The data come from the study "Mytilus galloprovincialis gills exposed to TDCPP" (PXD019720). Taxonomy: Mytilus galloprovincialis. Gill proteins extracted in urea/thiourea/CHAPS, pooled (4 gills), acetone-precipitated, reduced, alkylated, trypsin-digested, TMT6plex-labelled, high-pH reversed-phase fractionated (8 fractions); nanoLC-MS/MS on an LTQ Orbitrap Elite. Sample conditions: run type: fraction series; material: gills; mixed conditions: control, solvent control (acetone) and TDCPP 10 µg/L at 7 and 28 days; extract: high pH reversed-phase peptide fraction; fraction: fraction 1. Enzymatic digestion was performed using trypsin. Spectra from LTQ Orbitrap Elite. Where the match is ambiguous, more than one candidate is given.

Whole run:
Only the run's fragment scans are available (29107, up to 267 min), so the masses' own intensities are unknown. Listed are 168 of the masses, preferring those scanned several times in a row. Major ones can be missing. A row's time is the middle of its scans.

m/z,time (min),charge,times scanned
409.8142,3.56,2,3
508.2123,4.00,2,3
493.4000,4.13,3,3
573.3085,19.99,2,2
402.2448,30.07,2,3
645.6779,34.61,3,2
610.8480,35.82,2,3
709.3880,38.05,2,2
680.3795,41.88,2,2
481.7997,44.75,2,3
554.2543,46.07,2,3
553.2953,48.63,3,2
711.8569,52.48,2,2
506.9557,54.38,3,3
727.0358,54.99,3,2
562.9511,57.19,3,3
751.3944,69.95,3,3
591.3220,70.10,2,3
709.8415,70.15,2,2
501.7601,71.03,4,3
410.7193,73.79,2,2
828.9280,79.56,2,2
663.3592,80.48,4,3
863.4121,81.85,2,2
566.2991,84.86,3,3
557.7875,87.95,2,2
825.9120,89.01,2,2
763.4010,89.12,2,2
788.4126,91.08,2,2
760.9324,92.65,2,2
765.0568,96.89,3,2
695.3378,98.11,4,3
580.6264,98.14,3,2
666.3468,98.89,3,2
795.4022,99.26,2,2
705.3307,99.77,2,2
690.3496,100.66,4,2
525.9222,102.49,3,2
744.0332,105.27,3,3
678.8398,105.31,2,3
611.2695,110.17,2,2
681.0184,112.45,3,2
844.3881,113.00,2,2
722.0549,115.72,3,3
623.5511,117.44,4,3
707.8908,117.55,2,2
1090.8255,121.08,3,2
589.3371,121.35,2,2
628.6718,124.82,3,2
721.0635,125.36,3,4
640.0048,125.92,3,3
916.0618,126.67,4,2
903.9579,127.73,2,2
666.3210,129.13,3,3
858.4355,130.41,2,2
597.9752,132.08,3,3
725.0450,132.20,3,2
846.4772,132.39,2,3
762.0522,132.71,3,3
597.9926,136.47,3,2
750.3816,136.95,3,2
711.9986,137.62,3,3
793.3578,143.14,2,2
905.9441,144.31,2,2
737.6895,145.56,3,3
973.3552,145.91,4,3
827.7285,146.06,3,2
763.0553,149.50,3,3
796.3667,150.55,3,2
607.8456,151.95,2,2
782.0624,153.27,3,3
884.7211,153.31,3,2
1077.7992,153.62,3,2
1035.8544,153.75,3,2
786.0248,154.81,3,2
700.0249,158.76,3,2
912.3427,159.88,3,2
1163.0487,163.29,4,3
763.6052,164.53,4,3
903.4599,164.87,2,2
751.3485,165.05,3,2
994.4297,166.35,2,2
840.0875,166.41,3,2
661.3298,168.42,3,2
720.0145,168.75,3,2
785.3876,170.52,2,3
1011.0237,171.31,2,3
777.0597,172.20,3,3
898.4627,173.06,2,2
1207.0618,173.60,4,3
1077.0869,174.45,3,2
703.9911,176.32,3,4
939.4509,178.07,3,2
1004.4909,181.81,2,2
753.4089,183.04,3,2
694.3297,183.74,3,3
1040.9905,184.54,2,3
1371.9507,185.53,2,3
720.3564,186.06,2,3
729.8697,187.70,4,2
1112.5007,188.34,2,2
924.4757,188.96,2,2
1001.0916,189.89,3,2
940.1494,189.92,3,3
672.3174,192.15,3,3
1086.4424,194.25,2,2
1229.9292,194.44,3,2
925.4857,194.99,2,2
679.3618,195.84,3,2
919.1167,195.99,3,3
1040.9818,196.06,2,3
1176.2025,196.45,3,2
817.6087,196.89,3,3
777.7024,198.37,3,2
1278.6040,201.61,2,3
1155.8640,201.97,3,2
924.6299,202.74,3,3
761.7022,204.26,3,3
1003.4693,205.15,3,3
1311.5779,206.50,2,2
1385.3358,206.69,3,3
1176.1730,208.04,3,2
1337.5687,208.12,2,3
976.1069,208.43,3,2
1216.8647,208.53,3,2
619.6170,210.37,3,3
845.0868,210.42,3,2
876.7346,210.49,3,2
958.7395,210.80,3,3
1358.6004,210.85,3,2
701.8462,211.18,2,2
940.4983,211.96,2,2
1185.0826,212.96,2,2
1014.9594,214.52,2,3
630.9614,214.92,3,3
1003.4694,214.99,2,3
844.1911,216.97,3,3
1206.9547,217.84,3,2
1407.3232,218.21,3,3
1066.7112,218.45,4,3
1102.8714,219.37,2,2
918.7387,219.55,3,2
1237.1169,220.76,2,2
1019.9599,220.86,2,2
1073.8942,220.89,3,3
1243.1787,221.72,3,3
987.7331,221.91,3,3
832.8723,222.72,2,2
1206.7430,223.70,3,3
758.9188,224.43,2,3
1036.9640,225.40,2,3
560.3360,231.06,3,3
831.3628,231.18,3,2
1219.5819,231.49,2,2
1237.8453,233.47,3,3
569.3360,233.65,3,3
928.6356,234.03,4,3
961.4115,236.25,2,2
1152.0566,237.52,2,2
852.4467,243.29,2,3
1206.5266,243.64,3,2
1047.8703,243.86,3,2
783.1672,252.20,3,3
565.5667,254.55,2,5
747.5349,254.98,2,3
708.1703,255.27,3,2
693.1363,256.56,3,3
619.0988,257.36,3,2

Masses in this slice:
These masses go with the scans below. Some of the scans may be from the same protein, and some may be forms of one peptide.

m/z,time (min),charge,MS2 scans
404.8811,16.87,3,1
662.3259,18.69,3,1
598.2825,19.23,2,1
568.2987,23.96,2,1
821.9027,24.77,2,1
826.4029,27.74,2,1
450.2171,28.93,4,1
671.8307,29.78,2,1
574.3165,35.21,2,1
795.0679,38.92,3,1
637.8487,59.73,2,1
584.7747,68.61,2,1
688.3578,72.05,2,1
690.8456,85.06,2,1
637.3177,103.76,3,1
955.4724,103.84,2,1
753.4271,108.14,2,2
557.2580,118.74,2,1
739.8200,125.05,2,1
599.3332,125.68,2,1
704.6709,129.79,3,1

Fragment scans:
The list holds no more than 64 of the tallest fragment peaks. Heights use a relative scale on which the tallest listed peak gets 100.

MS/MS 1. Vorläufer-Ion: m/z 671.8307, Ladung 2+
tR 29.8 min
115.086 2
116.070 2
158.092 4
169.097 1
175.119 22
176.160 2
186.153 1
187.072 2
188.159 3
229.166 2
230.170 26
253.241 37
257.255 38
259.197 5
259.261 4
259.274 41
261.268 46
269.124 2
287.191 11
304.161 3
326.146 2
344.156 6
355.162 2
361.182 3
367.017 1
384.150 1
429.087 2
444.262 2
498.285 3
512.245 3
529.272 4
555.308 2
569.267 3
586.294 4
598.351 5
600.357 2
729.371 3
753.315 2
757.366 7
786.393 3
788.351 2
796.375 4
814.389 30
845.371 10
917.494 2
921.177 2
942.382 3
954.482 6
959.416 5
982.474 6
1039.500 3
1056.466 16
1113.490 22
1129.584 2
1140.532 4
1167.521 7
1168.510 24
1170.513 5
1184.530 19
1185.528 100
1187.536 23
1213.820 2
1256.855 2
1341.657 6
Peptide candidates:
#1 [TMT6plex]-GPNGDSGPAGER: 99%
Source protein: Collagen, type II, alpha (MGAL_10B034337, A0A8B6FD83)
Labelled peaks: y1-NH3 at 158.092 | y1 at 175.119 | whole tag at 230.170 | a1 at 259.197 | internal-PNG at 269.124 | b1 at 287.191 | y2 at 304.161 | y3-NH3 at 344.156 | internal-PAGE at 355.162 | y3 at 361.182 | internal-PNGD at 384.150 | b3 at 498.285 | y5-NH3 at 512.245 | y5 at 529.272 | b4 at 555.308 | y6-NH3 at 569.267 | y6 at 586.294 | a6 at 729.371 | b6 at 757.366 | a7 at 786.393 | y8 at 788.351 | b7-H2O at 796.375 | b7 at 814.389 | y9 at 845.371 | y10-NH3 at 942.382 | a9 at 954.482 | y10 at 959.416 | b9 at 982.474 | b10 at 1039.500 | y11 at 1056.466

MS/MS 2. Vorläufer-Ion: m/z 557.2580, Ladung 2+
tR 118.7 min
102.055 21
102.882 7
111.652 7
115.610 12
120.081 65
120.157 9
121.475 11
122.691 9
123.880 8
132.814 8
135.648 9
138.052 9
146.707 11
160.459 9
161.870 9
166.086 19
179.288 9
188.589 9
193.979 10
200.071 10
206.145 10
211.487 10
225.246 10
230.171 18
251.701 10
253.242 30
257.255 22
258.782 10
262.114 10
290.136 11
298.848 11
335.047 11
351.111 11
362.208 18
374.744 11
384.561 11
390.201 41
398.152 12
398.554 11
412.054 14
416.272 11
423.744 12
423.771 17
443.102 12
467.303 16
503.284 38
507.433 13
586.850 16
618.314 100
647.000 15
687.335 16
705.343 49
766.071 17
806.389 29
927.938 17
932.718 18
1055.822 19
Peptide candidates:
#1 [TMT6plex]-C[Carbamidomethyl]LDSENF: 90%
Source protein: threonine--tRNA ligase (MGAL_10B042601, A0A8B6C556)
Labelled peaks: immonium E at 102.055 | immonium F at 120.081 | y1 at 166.086 | whole tag at 230.171 | a1 at 362.208 | b1 at 390.201 | b2 at 503.284 | b3 at 618.314 | b4-H2O at 687.335 | b4 at 705.343

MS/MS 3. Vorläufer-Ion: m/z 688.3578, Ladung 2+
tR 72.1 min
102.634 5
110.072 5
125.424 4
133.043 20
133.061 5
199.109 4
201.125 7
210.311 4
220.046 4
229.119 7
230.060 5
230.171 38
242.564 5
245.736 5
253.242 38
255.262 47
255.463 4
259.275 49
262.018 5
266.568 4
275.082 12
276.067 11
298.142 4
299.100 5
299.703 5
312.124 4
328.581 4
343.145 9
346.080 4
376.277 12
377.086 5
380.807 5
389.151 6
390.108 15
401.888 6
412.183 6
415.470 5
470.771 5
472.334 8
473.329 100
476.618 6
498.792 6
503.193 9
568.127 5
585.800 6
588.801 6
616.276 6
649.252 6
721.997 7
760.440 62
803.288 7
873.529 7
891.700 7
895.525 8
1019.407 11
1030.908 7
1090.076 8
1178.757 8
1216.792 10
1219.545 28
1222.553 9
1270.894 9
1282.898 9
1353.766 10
Peptide candidates:
#1 LDC[Carbamidomethyl]NIASEPK[TMT6plex]: 99%
Source protein: RRM domain-containing protein (MGAL_10B048552, A0A8B6E7S3)
Labelled peaks: immonium C(cam) at 133.043 | a2 at 201.125 | b2 at 229.119 | whole tag at 230.171 | y1 at 376.277 | b3 at 389.151 | internal-DC[Carbamidomethyl]N at 390.108 | y2 at 473.329 | b4 at 503.193 | b5 at 616.276 | y5 at 760.440 | y6 at 873.529

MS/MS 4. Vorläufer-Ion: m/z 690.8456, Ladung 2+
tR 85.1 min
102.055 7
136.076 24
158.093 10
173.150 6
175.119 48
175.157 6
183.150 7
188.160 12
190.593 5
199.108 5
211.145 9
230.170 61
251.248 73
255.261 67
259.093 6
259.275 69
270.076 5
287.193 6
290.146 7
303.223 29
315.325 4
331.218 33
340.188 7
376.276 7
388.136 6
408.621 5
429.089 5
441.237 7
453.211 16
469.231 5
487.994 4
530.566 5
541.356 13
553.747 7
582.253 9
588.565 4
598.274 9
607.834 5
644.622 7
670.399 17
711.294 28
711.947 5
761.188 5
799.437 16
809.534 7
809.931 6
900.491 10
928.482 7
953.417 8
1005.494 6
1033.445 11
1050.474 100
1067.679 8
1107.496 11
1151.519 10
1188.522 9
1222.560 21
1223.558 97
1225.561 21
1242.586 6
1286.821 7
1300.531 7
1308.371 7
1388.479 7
Peptide candidates:
#1 [TMT6plex]-TPLEEEYDR: 99%
Source protein: Uncharacterized protein (MGAL_10B043929, A0A8B6GYH4)
Labelled peaks: immonium E at 102.055 | immonium Y at 136.076 | y1-NH3 at 158.093 | y1 at 175.119 | whole tag at 230.170 | y2 at 290.146 | a1 at 303.223 | b1 at 331.218 | internal-PLE at 340.188 | internal-EEE at 388.136 | y3 at 453.211 | internal-PLEE at 469.231 | b3 at 541.356 | y4 at 582.253 | internal-PLEEE at 598.274 | b4 at 670.399 | y5 at 711.294 | b5 at 799.437 | a6 at 900.491 | b6 at 928.482 | y7 at 953.417 | y8-NH3 at 1033.445 | y8 at 1050.474

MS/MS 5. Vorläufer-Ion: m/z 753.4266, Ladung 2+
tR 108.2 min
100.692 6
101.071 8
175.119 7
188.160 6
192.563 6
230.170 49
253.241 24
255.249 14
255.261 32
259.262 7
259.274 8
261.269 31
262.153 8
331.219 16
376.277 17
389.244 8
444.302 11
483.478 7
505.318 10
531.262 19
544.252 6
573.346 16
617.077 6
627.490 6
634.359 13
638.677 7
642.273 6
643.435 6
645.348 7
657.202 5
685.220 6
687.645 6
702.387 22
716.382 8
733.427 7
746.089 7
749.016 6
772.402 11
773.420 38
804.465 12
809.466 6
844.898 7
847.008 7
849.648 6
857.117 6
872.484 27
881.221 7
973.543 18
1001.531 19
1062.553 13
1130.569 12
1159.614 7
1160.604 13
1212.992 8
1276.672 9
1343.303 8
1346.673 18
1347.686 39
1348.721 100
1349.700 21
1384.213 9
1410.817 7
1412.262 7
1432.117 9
Peptide candidates: unidentified

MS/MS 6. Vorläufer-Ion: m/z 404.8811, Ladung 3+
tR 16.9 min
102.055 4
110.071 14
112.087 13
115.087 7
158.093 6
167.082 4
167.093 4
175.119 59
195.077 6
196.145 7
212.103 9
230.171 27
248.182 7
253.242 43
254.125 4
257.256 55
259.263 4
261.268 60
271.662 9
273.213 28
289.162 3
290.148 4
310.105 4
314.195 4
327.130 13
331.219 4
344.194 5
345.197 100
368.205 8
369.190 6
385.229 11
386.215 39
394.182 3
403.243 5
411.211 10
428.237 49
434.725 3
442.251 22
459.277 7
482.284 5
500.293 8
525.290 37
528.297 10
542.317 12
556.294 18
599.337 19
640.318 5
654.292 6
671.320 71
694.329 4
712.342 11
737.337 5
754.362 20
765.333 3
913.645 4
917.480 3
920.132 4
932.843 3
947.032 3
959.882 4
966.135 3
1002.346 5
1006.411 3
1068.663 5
Peptide candidates:
#1 [TMT6plex]-DPNDPNRR: 98%
Source protein: Uncharacterized protein (MGAL_10B084930, A0A8B6HA86)
Labelled peaks: immonium R-NH3 at 112.087 | y1-NH3 at 158.093 | y1 at 175.119 | internal-PN at 212.103 | whole tag at 230.171 | y4++ at 271.662 | y2-NH3 at 314.195 | internal-PND at 327.130 | y2 at 331.219 | b1 at 345.197 | internal-PNR at 368.205 | y3-NH3 at 428.237 | y7++ at 434.725 | b2 at 442.251 | y4-NH3 at 525.290 | a3 at 528.297 | y4 at 542.317 | b3 at 556.294 | y5-NH3 at 640.318 | b4-NH3 at 654.292 | b4 at 671.320 | internal-PNDPNR at 694.329 | y6-NH3 at 754.362

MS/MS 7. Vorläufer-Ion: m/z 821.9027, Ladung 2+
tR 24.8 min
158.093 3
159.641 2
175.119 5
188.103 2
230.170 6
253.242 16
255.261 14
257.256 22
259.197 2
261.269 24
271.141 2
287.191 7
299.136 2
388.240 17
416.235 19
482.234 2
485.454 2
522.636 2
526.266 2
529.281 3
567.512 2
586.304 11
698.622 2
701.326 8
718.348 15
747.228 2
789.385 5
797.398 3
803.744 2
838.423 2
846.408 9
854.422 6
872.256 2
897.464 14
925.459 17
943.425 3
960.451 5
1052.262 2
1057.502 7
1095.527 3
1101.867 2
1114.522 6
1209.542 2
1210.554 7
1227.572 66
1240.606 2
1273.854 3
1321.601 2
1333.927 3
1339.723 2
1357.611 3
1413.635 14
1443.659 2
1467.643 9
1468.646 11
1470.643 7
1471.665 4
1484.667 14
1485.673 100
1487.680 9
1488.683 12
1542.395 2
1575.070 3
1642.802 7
Peptide candidates:
#1 [TMT6plex]-GEP[Oxidation]GPNGAP[Oxidation]GQSGTR: 75%
Source protein: Collagen, type II, alpha (MGAL_10B034337, A0A8B6FD83), if the peptide is right
Labelled peaks: y1-NH3 at 158.093 | y1 at 175.119 | whole tag at 230.170 | a1 at 259.197 | b1 at 287.191 | internal-P[Oxidation]GQ at 299.136 | a2 at 388.240 | b2 at 416.235 | b3 at 529.281 | b4 at 586.304 | y7-NH3 at 701.326 | y7 at 718.348 | y8 at 789.385 | b6 at 797.398 | y9 at 846.408 | b7 at 854.422 | a8 at 897.464 | b8 at 925.459 | y10-NH3 at 943.425 | y10 at 960.451 | y11 at 1057.502 | b10 at 1095.527 | y12 at 1114.522 | y13-NH3 at 1210.554 | y13 at 1227.572 | precursor at 1642.802

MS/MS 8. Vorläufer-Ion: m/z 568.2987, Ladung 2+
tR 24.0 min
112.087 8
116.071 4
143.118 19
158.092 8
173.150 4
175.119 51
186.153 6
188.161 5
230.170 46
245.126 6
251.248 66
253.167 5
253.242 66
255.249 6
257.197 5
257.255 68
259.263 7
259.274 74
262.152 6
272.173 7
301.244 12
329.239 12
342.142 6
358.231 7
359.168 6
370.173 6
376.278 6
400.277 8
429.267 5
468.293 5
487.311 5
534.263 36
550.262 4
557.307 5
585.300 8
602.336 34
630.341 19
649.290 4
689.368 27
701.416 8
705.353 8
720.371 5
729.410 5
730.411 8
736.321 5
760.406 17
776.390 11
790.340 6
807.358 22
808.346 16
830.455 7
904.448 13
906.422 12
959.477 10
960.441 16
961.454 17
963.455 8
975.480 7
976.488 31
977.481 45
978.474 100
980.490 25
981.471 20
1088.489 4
Peptide candidates:
#1 [TMT6plex]-VASDSANSR: 99%
Source protein: Receptor-type tyrosine-protein phosphatase N (MGAL_10B006503, A0A8B6FWD8)
Labelled peaks: immonium R-NH3 at 112.087 | y1-NH3 at 158.092 | y1 at 175.119 | whole tag at 230.170 | y2-NH3 at 245.126 | y2 at 262.152 | a1 at 301.244 | b1 at 329.239 | y3-NH3 at 359.168 | b2 at 400.277 | b3 at 487.311 | y5 at 534.263 | b4 at 602.336 | y6 at 649.290 | b5 at 689.368 | y7 at 736.321 | b6 at 760.406 | y8-NH3 at 790.340 | y8 at 807.358

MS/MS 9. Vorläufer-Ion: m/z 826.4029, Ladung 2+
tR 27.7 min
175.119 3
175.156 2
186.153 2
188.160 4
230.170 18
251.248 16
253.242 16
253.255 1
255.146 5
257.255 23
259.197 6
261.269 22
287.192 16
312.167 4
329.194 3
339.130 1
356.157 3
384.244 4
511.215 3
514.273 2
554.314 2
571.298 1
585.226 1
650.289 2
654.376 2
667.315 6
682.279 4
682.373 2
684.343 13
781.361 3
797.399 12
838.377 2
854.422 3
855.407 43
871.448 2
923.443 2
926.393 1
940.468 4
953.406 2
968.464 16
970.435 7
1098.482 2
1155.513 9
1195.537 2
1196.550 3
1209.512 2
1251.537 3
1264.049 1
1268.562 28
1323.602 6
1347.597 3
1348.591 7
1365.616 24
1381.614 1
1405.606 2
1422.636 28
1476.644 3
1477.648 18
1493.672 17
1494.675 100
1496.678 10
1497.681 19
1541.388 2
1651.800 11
Peptide candidates:
#1 [TMT6plex]-GPP[Oxidation]GQDGNP[Oxidation]GGQGPR: 90%
Source protein: Collagen, type II, alpha (MGAL_10B034337, A0A8B6FD83)
Labelled peaks: y1 at 175.119 | whole tag at 230.170 | y2-NH3 at 255.146 | a1 at 259.197 | b1 at 287.192 | y3-NH3 at 312.167 | y3 at 329.194 | internal-P[Oxidation]GGQ at 356.157 | b2 at 384.244 | internal-PP[Oxidation]GQD at 511.215 | y5 at 514.273 | b4 at 554.314 | y6 at 571.298 | internal-P[Oxidation]GQDGN at 585.226 | a5 at 654.376 | y7-NH3 at 667.315 | b5 at 682.373 | y7 at 684.343 | y8-NH3 at 781.361 | b6 at 797.399 | y9-NH3 at 838.377 | b7 at 854.422 | y9 at 855.407 | a8 at 940.468 | y10-NH3 at 953.406 | b8 at 968.464 | y10 at 970.435 | y12 at 1155.513 | y13-NH3 at 1251.537 | y13 at 1268.562 | b12 at 1323.602 | y14-H2O at 1347.597 | y14-NH3 at 1348.591 | y14 at 1365.616 | precursor at 1651.800

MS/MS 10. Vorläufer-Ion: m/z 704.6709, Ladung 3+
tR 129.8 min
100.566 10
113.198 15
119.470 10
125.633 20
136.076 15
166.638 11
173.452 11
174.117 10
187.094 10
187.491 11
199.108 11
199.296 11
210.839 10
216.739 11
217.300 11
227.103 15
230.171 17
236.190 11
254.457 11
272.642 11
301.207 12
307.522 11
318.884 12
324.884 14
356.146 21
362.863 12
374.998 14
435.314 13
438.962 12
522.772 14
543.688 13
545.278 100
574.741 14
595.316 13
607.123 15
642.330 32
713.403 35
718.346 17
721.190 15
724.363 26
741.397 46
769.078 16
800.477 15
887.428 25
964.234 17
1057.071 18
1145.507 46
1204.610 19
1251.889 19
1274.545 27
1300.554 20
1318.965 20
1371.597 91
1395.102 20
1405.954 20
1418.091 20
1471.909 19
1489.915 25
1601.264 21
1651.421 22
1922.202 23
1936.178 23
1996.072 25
Peptide candidates:
#1 [TMT6plex]-AEDPVPEEEYEFSSVR: 99%
Source protein: PDZ domain-containing protein (MGAL_10B022842, A0A8B6DX56)
Labelled peaks: immonium Y at 136.076 | whole tag at 230.171 | b1 at 301.207 | internal-PEE at 356.146 | b3 at 545.278 | y5 at 595.316 | b4 at 642.330 | a5 at 713.403 | y6 at 724.363 | b5 at 741.397 | y7 at 887.428 | y9 at 1145.507 | y10 at 1274.545 | y11 at 1371.597

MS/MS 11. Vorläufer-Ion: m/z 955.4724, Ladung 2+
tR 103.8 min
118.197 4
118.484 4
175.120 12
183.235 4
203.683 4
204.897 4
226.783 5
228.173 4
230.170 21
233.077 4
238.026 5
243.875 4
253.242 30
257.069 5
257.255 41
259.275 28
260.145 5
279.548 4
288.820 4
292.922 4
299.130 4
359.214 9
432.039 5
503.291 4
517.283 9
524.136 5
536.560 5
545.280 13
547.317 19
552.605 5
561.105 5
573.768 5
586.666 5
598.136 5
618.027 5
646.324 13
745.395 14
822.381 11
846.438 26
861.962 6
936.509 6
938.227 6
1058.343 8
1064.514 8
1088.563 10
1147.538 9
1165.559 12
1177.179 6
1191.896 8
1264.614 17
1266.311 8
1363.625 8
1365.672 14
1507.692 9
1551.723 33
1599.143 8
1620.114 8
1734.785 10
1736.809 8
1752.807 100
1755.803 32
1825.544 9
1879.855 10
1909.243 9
Peptide candidates:
#1 [TMT6plex]-EGETVTIEC[Carbamidomethyl]DTTGIR: 99%
Source protein: Heparan sulfate proteoglycan 2 (Perlecan) (MGAL_10B066868, A0A8B6E7A6)
Labelled peaks: y1 at 175.120 | whole tag at 230.170 | b1 at 359.214 | a3 at 517.283 | b3 at 545.280 | y5 at 547.317 | b4 at 646.324 | b5 at 745.395 | y7 at 822.381 | b6 at 846.438 | y9 at 1064.514 | b8 at 1088.563 | y10-H2O at 1147.538 | y10 at 1165.559 | y11 at 1264.614 | b10 at 1363.625 | y12 at 1365.672 | y14 at 1551.723

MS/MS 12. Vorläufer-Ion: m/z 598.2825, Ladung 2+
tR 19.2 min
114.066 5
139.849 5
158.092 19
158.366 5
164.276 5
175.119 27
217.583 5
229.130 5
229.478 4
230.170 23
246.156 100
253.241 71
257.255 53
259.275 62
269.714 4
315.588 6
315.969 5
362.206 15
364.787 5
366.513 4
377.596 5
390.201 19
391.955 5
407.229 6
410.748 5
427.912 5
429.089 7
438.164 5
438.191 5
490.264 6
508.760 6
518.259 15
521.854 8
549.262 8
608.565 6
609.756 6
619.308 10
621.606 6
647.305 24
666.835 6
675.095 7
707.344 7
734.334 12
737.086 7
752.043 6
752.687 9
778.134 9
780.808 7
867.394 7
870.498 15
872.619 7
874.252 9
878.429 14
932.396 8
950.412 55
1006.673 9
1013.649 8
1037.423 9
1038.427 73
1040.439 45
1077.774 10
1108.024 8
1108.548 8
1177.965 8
Peptide candidates:
#1 [TMT6plex]-C[Carbamidomethyl]QESTDAR: 80%
Source protein: Tektin (MGAL_10B026084, A0A8B6GHQ1), if the peptide is right
Labelled peaks: y1-NH3 at 158.092 | y1 at 175.119 | y2-NH3 at 229.130 | whole tag at 230.170 | y2 at 246.156 | a1 at 362.206 | b1 at 390.201 | a2 at 490.264 | b2 at 518.259 | y5 at 549.262 | a3 at 619.308 | b3 at 647.305 | b4 at 734.334 | b6-H2O at 932.396 | b6 at 950.412

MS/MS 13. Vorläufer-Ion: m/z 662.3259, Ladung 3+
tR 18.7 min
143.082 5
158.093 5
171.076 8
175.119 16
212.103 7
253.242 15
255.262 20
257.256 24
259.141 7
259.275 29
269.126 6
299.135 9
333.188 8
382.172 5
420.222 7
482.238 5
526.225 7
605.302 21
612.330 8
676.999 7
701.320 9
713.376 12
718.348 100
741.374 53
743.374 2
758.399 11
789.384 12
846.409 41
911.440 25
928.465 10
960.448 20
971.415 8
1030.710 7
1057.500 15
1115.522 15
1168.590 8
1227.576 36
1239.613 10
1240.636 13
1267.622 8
Peptide candidates:
#1 [TMT6plex]-GERGEP[Oxidation]GPNGAP[Oxidation]GQSGTR: 75%
Source protein: Collagen, type II, alpha (MGAL_10B034337, A0A8B6FD83), if the peptide is right
Labelled peaks: internal-P[Oxidation]G-CO at 143.082 | y1-NH3 at 158.093 | internal-P[Oxidation]G at 171.076 | y1 at 175.119 | internal-PN at 212.103 | y2-NH3 at 259.141 | internal-GPN at 269.126 | internal-P[Oxidation]GQ at 299.135 | y3 at 333.188 | internal-P[Oxidation]GPN at 382.172 | y4 at 420.222 | y6 at 605.302 | b4-NH3 at 612.330 | y7-NH3 at 701.320 | y7 at 718.348 | b5-NH3 at 741.374 | b5 at 758.399 | y8 at 789.384 | y9 at 846.409 | b7-NH3 at 911.440 | b7 at 928.465 | y10 at 960.448 | y11 at 1057.500 | y13 at 1227.576 | b11 at 1267.622

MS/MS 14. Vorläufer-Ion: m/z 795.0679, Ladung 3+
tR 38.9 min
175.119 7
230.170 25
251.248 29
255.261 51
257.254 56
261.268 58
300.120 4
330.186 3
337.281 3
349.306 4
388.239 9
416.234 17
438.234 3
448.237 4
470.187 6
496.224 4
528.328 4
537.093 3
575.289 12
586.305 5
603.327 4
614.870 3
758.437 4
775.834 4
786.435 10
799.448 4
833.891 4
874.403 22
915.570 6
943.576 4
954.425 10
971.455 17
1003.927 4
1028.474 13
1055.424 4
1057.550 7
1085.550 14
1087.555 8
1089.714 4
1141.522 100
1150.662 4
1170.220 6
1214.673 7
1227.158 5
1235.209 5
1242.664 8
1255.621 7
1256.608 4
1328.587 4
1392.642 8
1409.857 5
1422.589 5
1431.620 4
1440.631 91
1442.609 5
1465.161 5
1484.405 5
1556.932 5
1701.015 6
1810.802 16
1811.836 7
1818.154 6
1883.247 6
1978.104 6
Peptide candidates:
#1 [TMT6plex]-GEP[Oxidation]GK[TMT6plex]P[Oxidation]GEP[Oxidation]GPP[Oxidation]GEAGNTGR: 40%
Source protein: Collagen, type II, alpha (MGAL_10B034337, A0A8B6FD83), if the peptide is right
Labelled peaks: y1 at 175.119 | whole tag at 230.170 | internal-EP[Oxidation]G at 300.120 | a2 at 388.239 | b2 at 416.234 | internal-P[Oxidation]GEP[Oxidation]G at 470.187 | y6 at 575.289 | b4 at 586.305 | y9 at 874.403 | y10-NH3 at 954.425 | y10 at 971.455 | y11 at 1028.474 | y12 at 1141.522 | a8 at 1214.673 | b8 at 1242.664 | y15 at 1440.631

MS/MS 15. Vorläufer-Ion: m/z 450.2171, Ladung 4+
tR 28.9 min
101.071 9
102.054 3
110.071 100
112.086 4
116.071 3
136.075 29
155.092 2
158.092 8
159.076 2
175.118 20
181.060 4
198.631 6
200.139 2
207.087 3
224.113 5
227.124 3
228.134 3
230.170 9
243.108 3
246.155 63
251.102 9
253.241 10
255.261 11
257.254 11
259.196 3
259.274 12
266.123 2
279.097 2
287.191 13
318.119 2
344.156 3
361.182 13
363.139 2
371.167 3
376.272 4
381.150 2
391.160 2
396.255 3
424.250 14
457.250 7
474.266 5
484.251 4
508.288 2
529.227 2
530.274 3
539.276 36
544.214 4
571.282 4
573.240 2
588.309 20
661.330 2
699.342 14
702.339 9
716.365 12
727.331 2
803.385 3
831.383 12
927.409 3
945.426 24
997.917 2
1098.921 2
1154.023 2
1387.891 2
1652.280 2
Peptide candidates:
#1 [TMT6plex]-GHDYENHQNLDAR: 99%
Source protein: Afadin (MGAL_10B075849, A0A8B6HJJ4)
Labelled peaks: immonium Q at 101.071 | immonium E at 102.054 | immonium H at 110.071 | immonium R-NH3 at 112.086 | immonium Y at 136.075 | y1-NH3 at 158.092 | y1 at 175.118 | internal-NL-CO at 200.139 | internal-NL at 228.134 | whole tag at 230.170 | internal-QN at 243.108 | y2 at 246.155 | internal-DY-CO at 251.102 | a1 at 259.196 | internal-HQ at 266.123 | internal-DY at 279.097 | b1 at 287.191 | y3-NH3 at 344.156 | y3 at 361.182 | internal-ENH-H2O at 363.139 | internal-ENH at 381.150 | a2 at 396.255 | b2 at 424.250 | y4 at 474.266 | b3 at 539.276 | internal-YENH at 544.214 | y5-NH3 at 571.282 | y5 at 588.309 | y6-NH3 at 699.342 | b4 at 702.339 | y6 at 716.365 | a5 at 803.385 | b5 at 831.383 | b6-H2O at 927.409 | b6 at 945.426

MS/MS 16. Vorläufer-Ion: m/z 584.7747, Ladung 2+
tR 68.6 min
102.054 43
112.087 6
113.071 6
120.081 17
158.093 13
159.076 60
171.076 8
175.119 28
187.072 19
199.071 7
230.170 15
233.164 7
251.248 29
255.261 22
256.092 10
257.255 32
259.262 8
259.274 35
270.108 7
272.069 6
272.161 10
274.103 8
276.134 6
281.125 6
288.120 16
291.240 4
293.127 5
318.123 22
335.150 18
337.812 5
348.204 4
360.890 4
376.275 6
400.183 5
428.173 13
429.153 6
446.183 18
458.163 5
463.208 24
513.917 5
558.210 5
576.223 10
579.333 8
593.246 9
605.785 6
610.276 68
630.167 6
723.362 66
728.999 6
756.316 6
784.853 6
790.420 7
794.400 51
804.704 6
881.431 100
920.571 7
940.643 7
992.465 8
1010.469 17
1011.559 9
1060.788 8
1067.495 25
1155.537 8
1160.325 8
Peptide candidates:
#1 TGESALFQC[Carbamidomethyl]R: 99%
Source protein: Heparan sulfate proteoglycan 2 (Perlecan) (MGAL_10B066868, A0A8B6E7A6)
Labelled peaks: immonium E at 102.054 | immonium R-NH3 at 112.087 | immonium F at 120.081 | y1-NH3 at 158.093 | b2 at 159.076 | y1 at 175.119 | internal-GE at 187.072 | internal-GES-H2O at 256.092 | b3-H2O at 270.108 | internal-SAL at 272.161 | internal-GES at 274.103 | internal-FQ at 276.134 | b3 at 288.120 | y2-NH3 at 318.123 | y2 at 335.150 | b5-H2O at 428.173 | y3 at 463.208 | y4-NH3 at 593.246 | y4 at 610.276 | y5 at 723.362 | y6 at 794.400 | y7 at 881.431 | y8-H2O at 992.465 | y8 at 1010.469 | y9 at 1067.495

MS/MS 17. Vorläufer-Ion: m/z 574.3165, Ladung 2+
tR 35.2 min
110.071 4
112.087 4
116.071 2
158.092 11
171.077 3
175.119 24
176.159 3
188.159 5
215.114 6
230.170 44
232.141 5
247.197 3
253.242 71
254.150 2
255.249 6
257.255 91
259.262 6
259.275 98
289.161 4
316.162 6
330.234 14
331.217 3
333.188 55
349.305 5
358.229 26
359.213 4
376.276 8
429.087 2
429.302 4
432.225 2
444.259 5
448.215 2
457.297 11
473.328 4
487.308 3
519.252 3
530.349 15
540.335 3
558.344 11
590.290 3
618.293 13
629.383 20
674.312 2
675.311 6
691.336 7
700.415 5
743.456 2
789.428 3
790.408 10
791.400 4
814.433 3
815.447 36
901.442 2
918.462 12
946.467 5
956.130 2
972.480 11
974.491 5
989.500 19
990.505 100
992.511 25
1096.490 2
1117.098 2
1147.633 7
Peptide candidates:
#1 [TMT6plex]-QVTAADTGR: 99%
Source protein: Heparan sulfate proteoglycan 2 (Perlecan) (MGAL_10B066868, A0A8B6E7A6)
Labelled peaks: immonium R-NH3 at 112.087 | y1-NH3 at 158.092 | y1 at 175.119 | y2-NH3 at 215.114 | whole tag at 230.170 | y2 at 232.141 | y3-NH3 at 316.162 | a1 at 330.234 | y3 at 333.188 | b1 at 358.229 | a2 at 429.302 | y4 at 448.215 | b2 at 457.297 | y5 at 519.252 | a3 at 530.349 | b3-H2O at 540.335 | b3 at 558.344 | y6 at 590.290 | b4 at 629.383 | y7-NH3 at 674.312 | y7 at 691.336 | b5 at 700.415 | y8 at 790.408 | b6 at 815.447 | precursor at 1147.633

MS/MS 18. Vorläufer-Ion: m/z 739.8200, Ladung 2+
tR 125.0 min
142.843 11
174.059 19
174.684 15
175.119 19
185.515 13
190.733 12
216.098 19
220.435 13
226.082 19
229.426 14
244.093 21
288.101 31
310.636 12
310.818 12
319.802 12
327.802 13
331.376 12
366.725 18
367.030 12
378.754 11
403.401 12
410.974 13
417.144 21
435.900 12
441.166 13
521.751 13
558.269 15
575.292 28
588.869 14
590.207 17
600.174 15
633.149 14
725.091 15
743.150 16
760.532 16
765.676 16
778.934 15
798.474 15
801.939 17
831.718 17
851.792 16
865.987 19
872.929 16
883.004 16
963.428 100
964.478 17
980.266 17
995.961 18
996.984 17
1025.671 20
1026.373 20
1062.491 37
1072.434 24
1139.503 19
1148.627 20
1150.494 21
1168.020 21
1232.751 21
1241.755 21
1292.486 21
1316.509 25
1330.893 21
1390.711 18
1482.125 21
Peptide candidates:
#1 [Acetyl]-MNEVSWDNQSAR: 99%
Source protein: Uncharacterized protein (MGAL_10B052987, A0A8B6D0G2)
Labelled peaks: b1 at 174.059 | y1 at 175.119 | b2 at 288.101 | b3 at 417.144 | y5-NH3 at 558.269 | y5 at 575.292 | y8 at 963.428 | y9 at 1062.491

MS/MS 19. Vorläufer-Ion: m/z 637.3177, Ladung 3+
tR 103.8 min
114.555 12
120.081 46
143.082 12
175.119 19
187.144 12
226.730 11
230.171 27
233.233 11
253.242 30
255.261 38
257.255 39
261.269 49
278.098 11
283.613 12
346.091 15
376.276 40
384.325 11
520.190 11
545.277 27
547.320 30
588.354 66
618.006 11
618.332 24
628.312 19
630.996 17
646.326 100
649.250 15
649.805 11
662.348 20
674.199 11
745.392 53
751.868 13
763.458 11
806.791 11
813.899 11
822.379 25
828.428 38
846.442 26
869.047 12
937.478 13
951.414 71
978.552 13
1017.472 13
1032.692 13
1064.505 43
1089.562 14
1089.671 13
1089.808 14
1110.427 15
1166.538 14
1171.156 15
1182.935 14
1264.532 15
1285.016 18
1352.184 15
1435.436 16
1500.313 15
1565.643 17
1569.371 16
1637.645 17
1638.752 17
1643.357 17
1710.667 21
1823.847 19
The same neutral mass as scan 11, in a different charge state and at about the same time. The peaks in common include that scan's b3, b4, b5, b6, y1, y5, y7 and y9.
Peptide candidates:
#1 [TMT6plex]-EGETVTIEC[Carbamidomethyl]DTTGIR: 99%
Source protein: Heparan sulfate proteoglycan 2 (Perlecan) (MGAL_10B066868, A0A8B6E7A6)
Labelled peaks: y1 at 175.119 | whole tag at 230.171 | b3 at 545.277 | y5 at 547.320 | a4 at 618.332 | b4-H2O at 628.312 | b4 at 646.326 | y6 at 662.348 | b5 at 745.392 | y7 at 822.379 | b6-H2O at 828.428 | b6 at 846.442 | y8 at 951.414 | y9 at 1064.505

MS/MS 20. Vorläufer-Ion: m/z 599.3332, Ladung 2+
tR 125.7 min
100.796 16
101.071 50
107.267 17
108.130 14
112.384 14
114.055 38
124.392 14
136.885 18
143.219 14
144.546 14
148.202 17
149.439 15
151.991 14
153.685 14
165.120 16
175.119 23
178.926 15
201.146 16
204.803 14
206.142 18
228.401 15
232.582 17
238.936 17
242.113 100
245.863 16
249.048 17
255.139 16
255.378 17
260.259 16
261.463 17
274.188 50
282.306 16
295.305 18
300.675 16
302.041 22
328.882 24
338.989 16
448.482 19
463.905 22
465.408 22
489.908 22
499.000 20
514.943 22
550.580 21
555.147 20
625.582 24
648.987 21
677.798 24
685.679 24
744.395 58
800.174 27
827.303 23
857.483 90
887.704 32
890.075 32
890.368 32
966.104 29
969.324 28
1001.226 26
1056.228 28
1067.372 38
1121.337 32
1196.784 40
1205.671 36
Peptide candidates:
#1 [Acetyl]-AQVLAVQGDVR: 99%
Source protein: Uncharacterized protein (MGAL_10B054811, A0A8B6BY27)
Labelled peaks: immonium Q at 101.071 | b1 at 114.055 | y1 at 175.119 | b2 at 242.113 | y2 at 274.188 | y7 at 744.395 | y8 at 857.483

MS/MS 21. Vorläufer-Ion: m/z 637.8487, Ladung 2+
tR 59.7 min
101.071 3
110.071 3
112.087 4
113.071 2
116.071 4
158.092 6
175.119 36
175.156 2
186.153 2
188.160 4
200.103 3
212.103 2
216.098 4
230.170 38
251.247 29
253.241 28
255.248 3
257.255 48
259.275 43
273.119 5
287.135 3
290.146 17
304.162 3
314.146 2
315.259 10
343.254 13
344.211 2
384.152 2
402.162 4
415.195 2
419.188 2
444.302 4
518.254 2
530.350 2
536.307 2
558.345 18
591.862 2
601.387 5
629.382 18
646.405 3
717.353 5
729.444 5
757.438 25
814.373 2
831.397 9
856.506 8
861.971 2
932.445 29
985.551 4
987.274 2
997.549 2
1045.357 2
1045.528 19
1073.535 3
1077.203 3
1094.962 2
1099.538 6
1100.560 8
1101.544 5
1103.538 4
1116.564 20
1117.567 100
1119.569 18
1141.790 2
Peptide candidates:
#1 [TMT6plex]-ITNAQVEDR: 99%
Source protein: Heparan sulfate proteoglycan 2 (Perlecan) (MGAL_10B066868, A0A8B6E7A6)
Labelled peaks: immonium Q at 101.071 | immonium R-NH3 at 112.087 | y1-NH3 at 158.092 | y1 at 175.119 | whole tag at 230.170 | y2-NH3 at 273.119 | internal-TNA at 287.135 | y2 at 290.146 | internal-NAQ at 314.146 | a1 at 315.259 | b1 at 343.254 | y3-NH3 at 402.162 | internal-TNAQ at 415.195 | y3 at 419.188 | b2 at 444.302 | y4 at 518.254 | a3 at 530.350 | b3 at 558.345 | a4 at 601.387 | b4 at 629.382 | y6 at 717.353 | a5 at 729.444 | b5 at 757.438 | y7-NH3 at 814.373 | y7 at 831.397 | b6 at 856.506 | y8 at 932.445 | b7 at 985.551

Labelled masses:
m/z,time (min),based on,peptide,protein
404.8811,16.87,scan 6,[TMT6plex]-DPNDPNRR,Uncharacterized protein (A0A8B6HA86)
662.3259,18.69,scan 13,[TMT6plex]-GERGEP[Oxidation]GPNGAP[Oxidation]GQSGTR (uncertain),"Collagen, type II, alpha (A0A8B6FD83), if the peptide is right"
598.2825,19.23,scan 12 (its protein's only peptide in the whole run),[TMT6plex]-C[Carbamidomethyl]QESTDAR (uncertain),"Tektin (A0A8B6GHQ1), if the peptide is right (rests on one peptide)"
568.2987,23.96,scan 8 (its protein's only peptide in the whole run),[TMT6plex]-VASDSANSR,Receptor-type tyrosine-protein phosphatase N (A0A8B6FWD8) (rests on one peptide)
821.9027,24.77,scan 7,[TMT6plex]-GEP[Oxidation]GPNGAP[Oxidation]GQSGTR (uncertain),"Collagen, type II, alpha (A0A8B6FD83), if the peptide is right"
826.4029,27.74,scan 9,[TMT6plex]-GPP[Oxidation]GQDGNP[Oxidation]GGQGPR,"Collagen, type II, alpha (A0A8B6FD83)"
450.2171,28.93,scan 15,[TMT6plex]-GHDYENHQNLDAR,Afadin (A0A8B6HJJ4)
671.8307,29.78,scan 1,[TMT6plex]-GPNGDSGPAGER,"Collagen, type II, alpha (A0A8B6FD83)"
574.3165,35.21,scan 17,[TMT6plex]-QVTAADTGR,Heparan sulfate proteoglycan 2 (Perlecan) (A0A8B6E7A6)
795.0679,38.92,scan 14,[TMT6plex]-GEP[Oxidation]GK[TMT6plex]P[Oxidation]GEP[Oxidation]GPP[Oxidation]GEAGNTGR (only a guess),"Collagen, type II, alpha (A0A8B6FD83), if the peptide is right"
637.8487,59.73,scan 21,[TMT6plex]-ITNAQVEDR,Heparan sulfate proteoglycan 2 (Perlecan) (A0A8B6E7A6)
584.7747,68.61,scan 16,TGESALFQC[Carbamidomethyl]R,Heparan sulfate proteoglycan 2 (Perlecan) (A0A8B6E7A6)
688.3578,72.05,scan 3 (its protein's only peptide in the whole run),LDC[Carbamidomethyl]NIASEPK[TMT6plex],RRM domain-containing protein (A0A8B6E7S3) (rests on one peptide)
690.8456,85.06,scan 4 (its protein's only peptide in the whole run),[TMT6plex]-TPLEEEYDR,Uncharacterized protein (A0A8B6GYH4) (rests on one peptide)
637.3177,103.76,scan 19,[TMT6plex]-EGETVTIEC[Carbamidomethyl]DTTGIR,Heparan sulfate proteoglycan 2 (Perlecan) (A0A8B6E7A6)
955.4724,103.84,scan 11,[TMT6plex]-EGETVTIEC[Carbamidomethyl]DTTGIR,Heparan sulfate proteoglycan 2 (Perlecan) (A0A8B6E7A6)
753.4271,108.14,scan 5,unknown,-
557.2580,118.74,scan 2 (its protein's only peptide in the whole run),[TMT6plex]-C[Carbamidomethyl]LDSENF,threonine--tRNA ligase (A0A8B6C556) (rests on one peptide)
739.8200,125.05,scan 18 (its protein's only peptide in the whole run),[Acetyl]-MNEVSWDNQSAR,Uncharacterized protein (A0A8B6D0G2) (rests on one peptide)
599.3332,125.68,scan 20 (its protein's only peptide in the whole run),[Acetyl]-AQVLAVQGDVR,Uncharacterized protein (A0A8B6BY27) (rests on one peptide)
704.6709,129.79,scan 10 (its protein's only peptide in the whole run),[TMT6plex]-AEDPVPEEEYEFSSVR,PDZ domain-containing protein (A0A8B6DX56) (rests on one peptide)

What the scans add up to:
- Scans 1 and 9: 2 peptides of Collagen, type II, alpha (MGAL_10B034337, A0A8B6FD83). These scans cover residues 582-608 of its 1436 residues. Scans 7, 13 and 14 may belong here too.
- Scans 11, 16, 17, 19 and 21: 4 peptides of Heparan sulfate proteoglycan 2 (Perlecan) (MGAL_10B066868, A0A8B6E7A6). These scans cover residues 316-324, 365-374, 548-562 and 678-686 of its 1704 residues.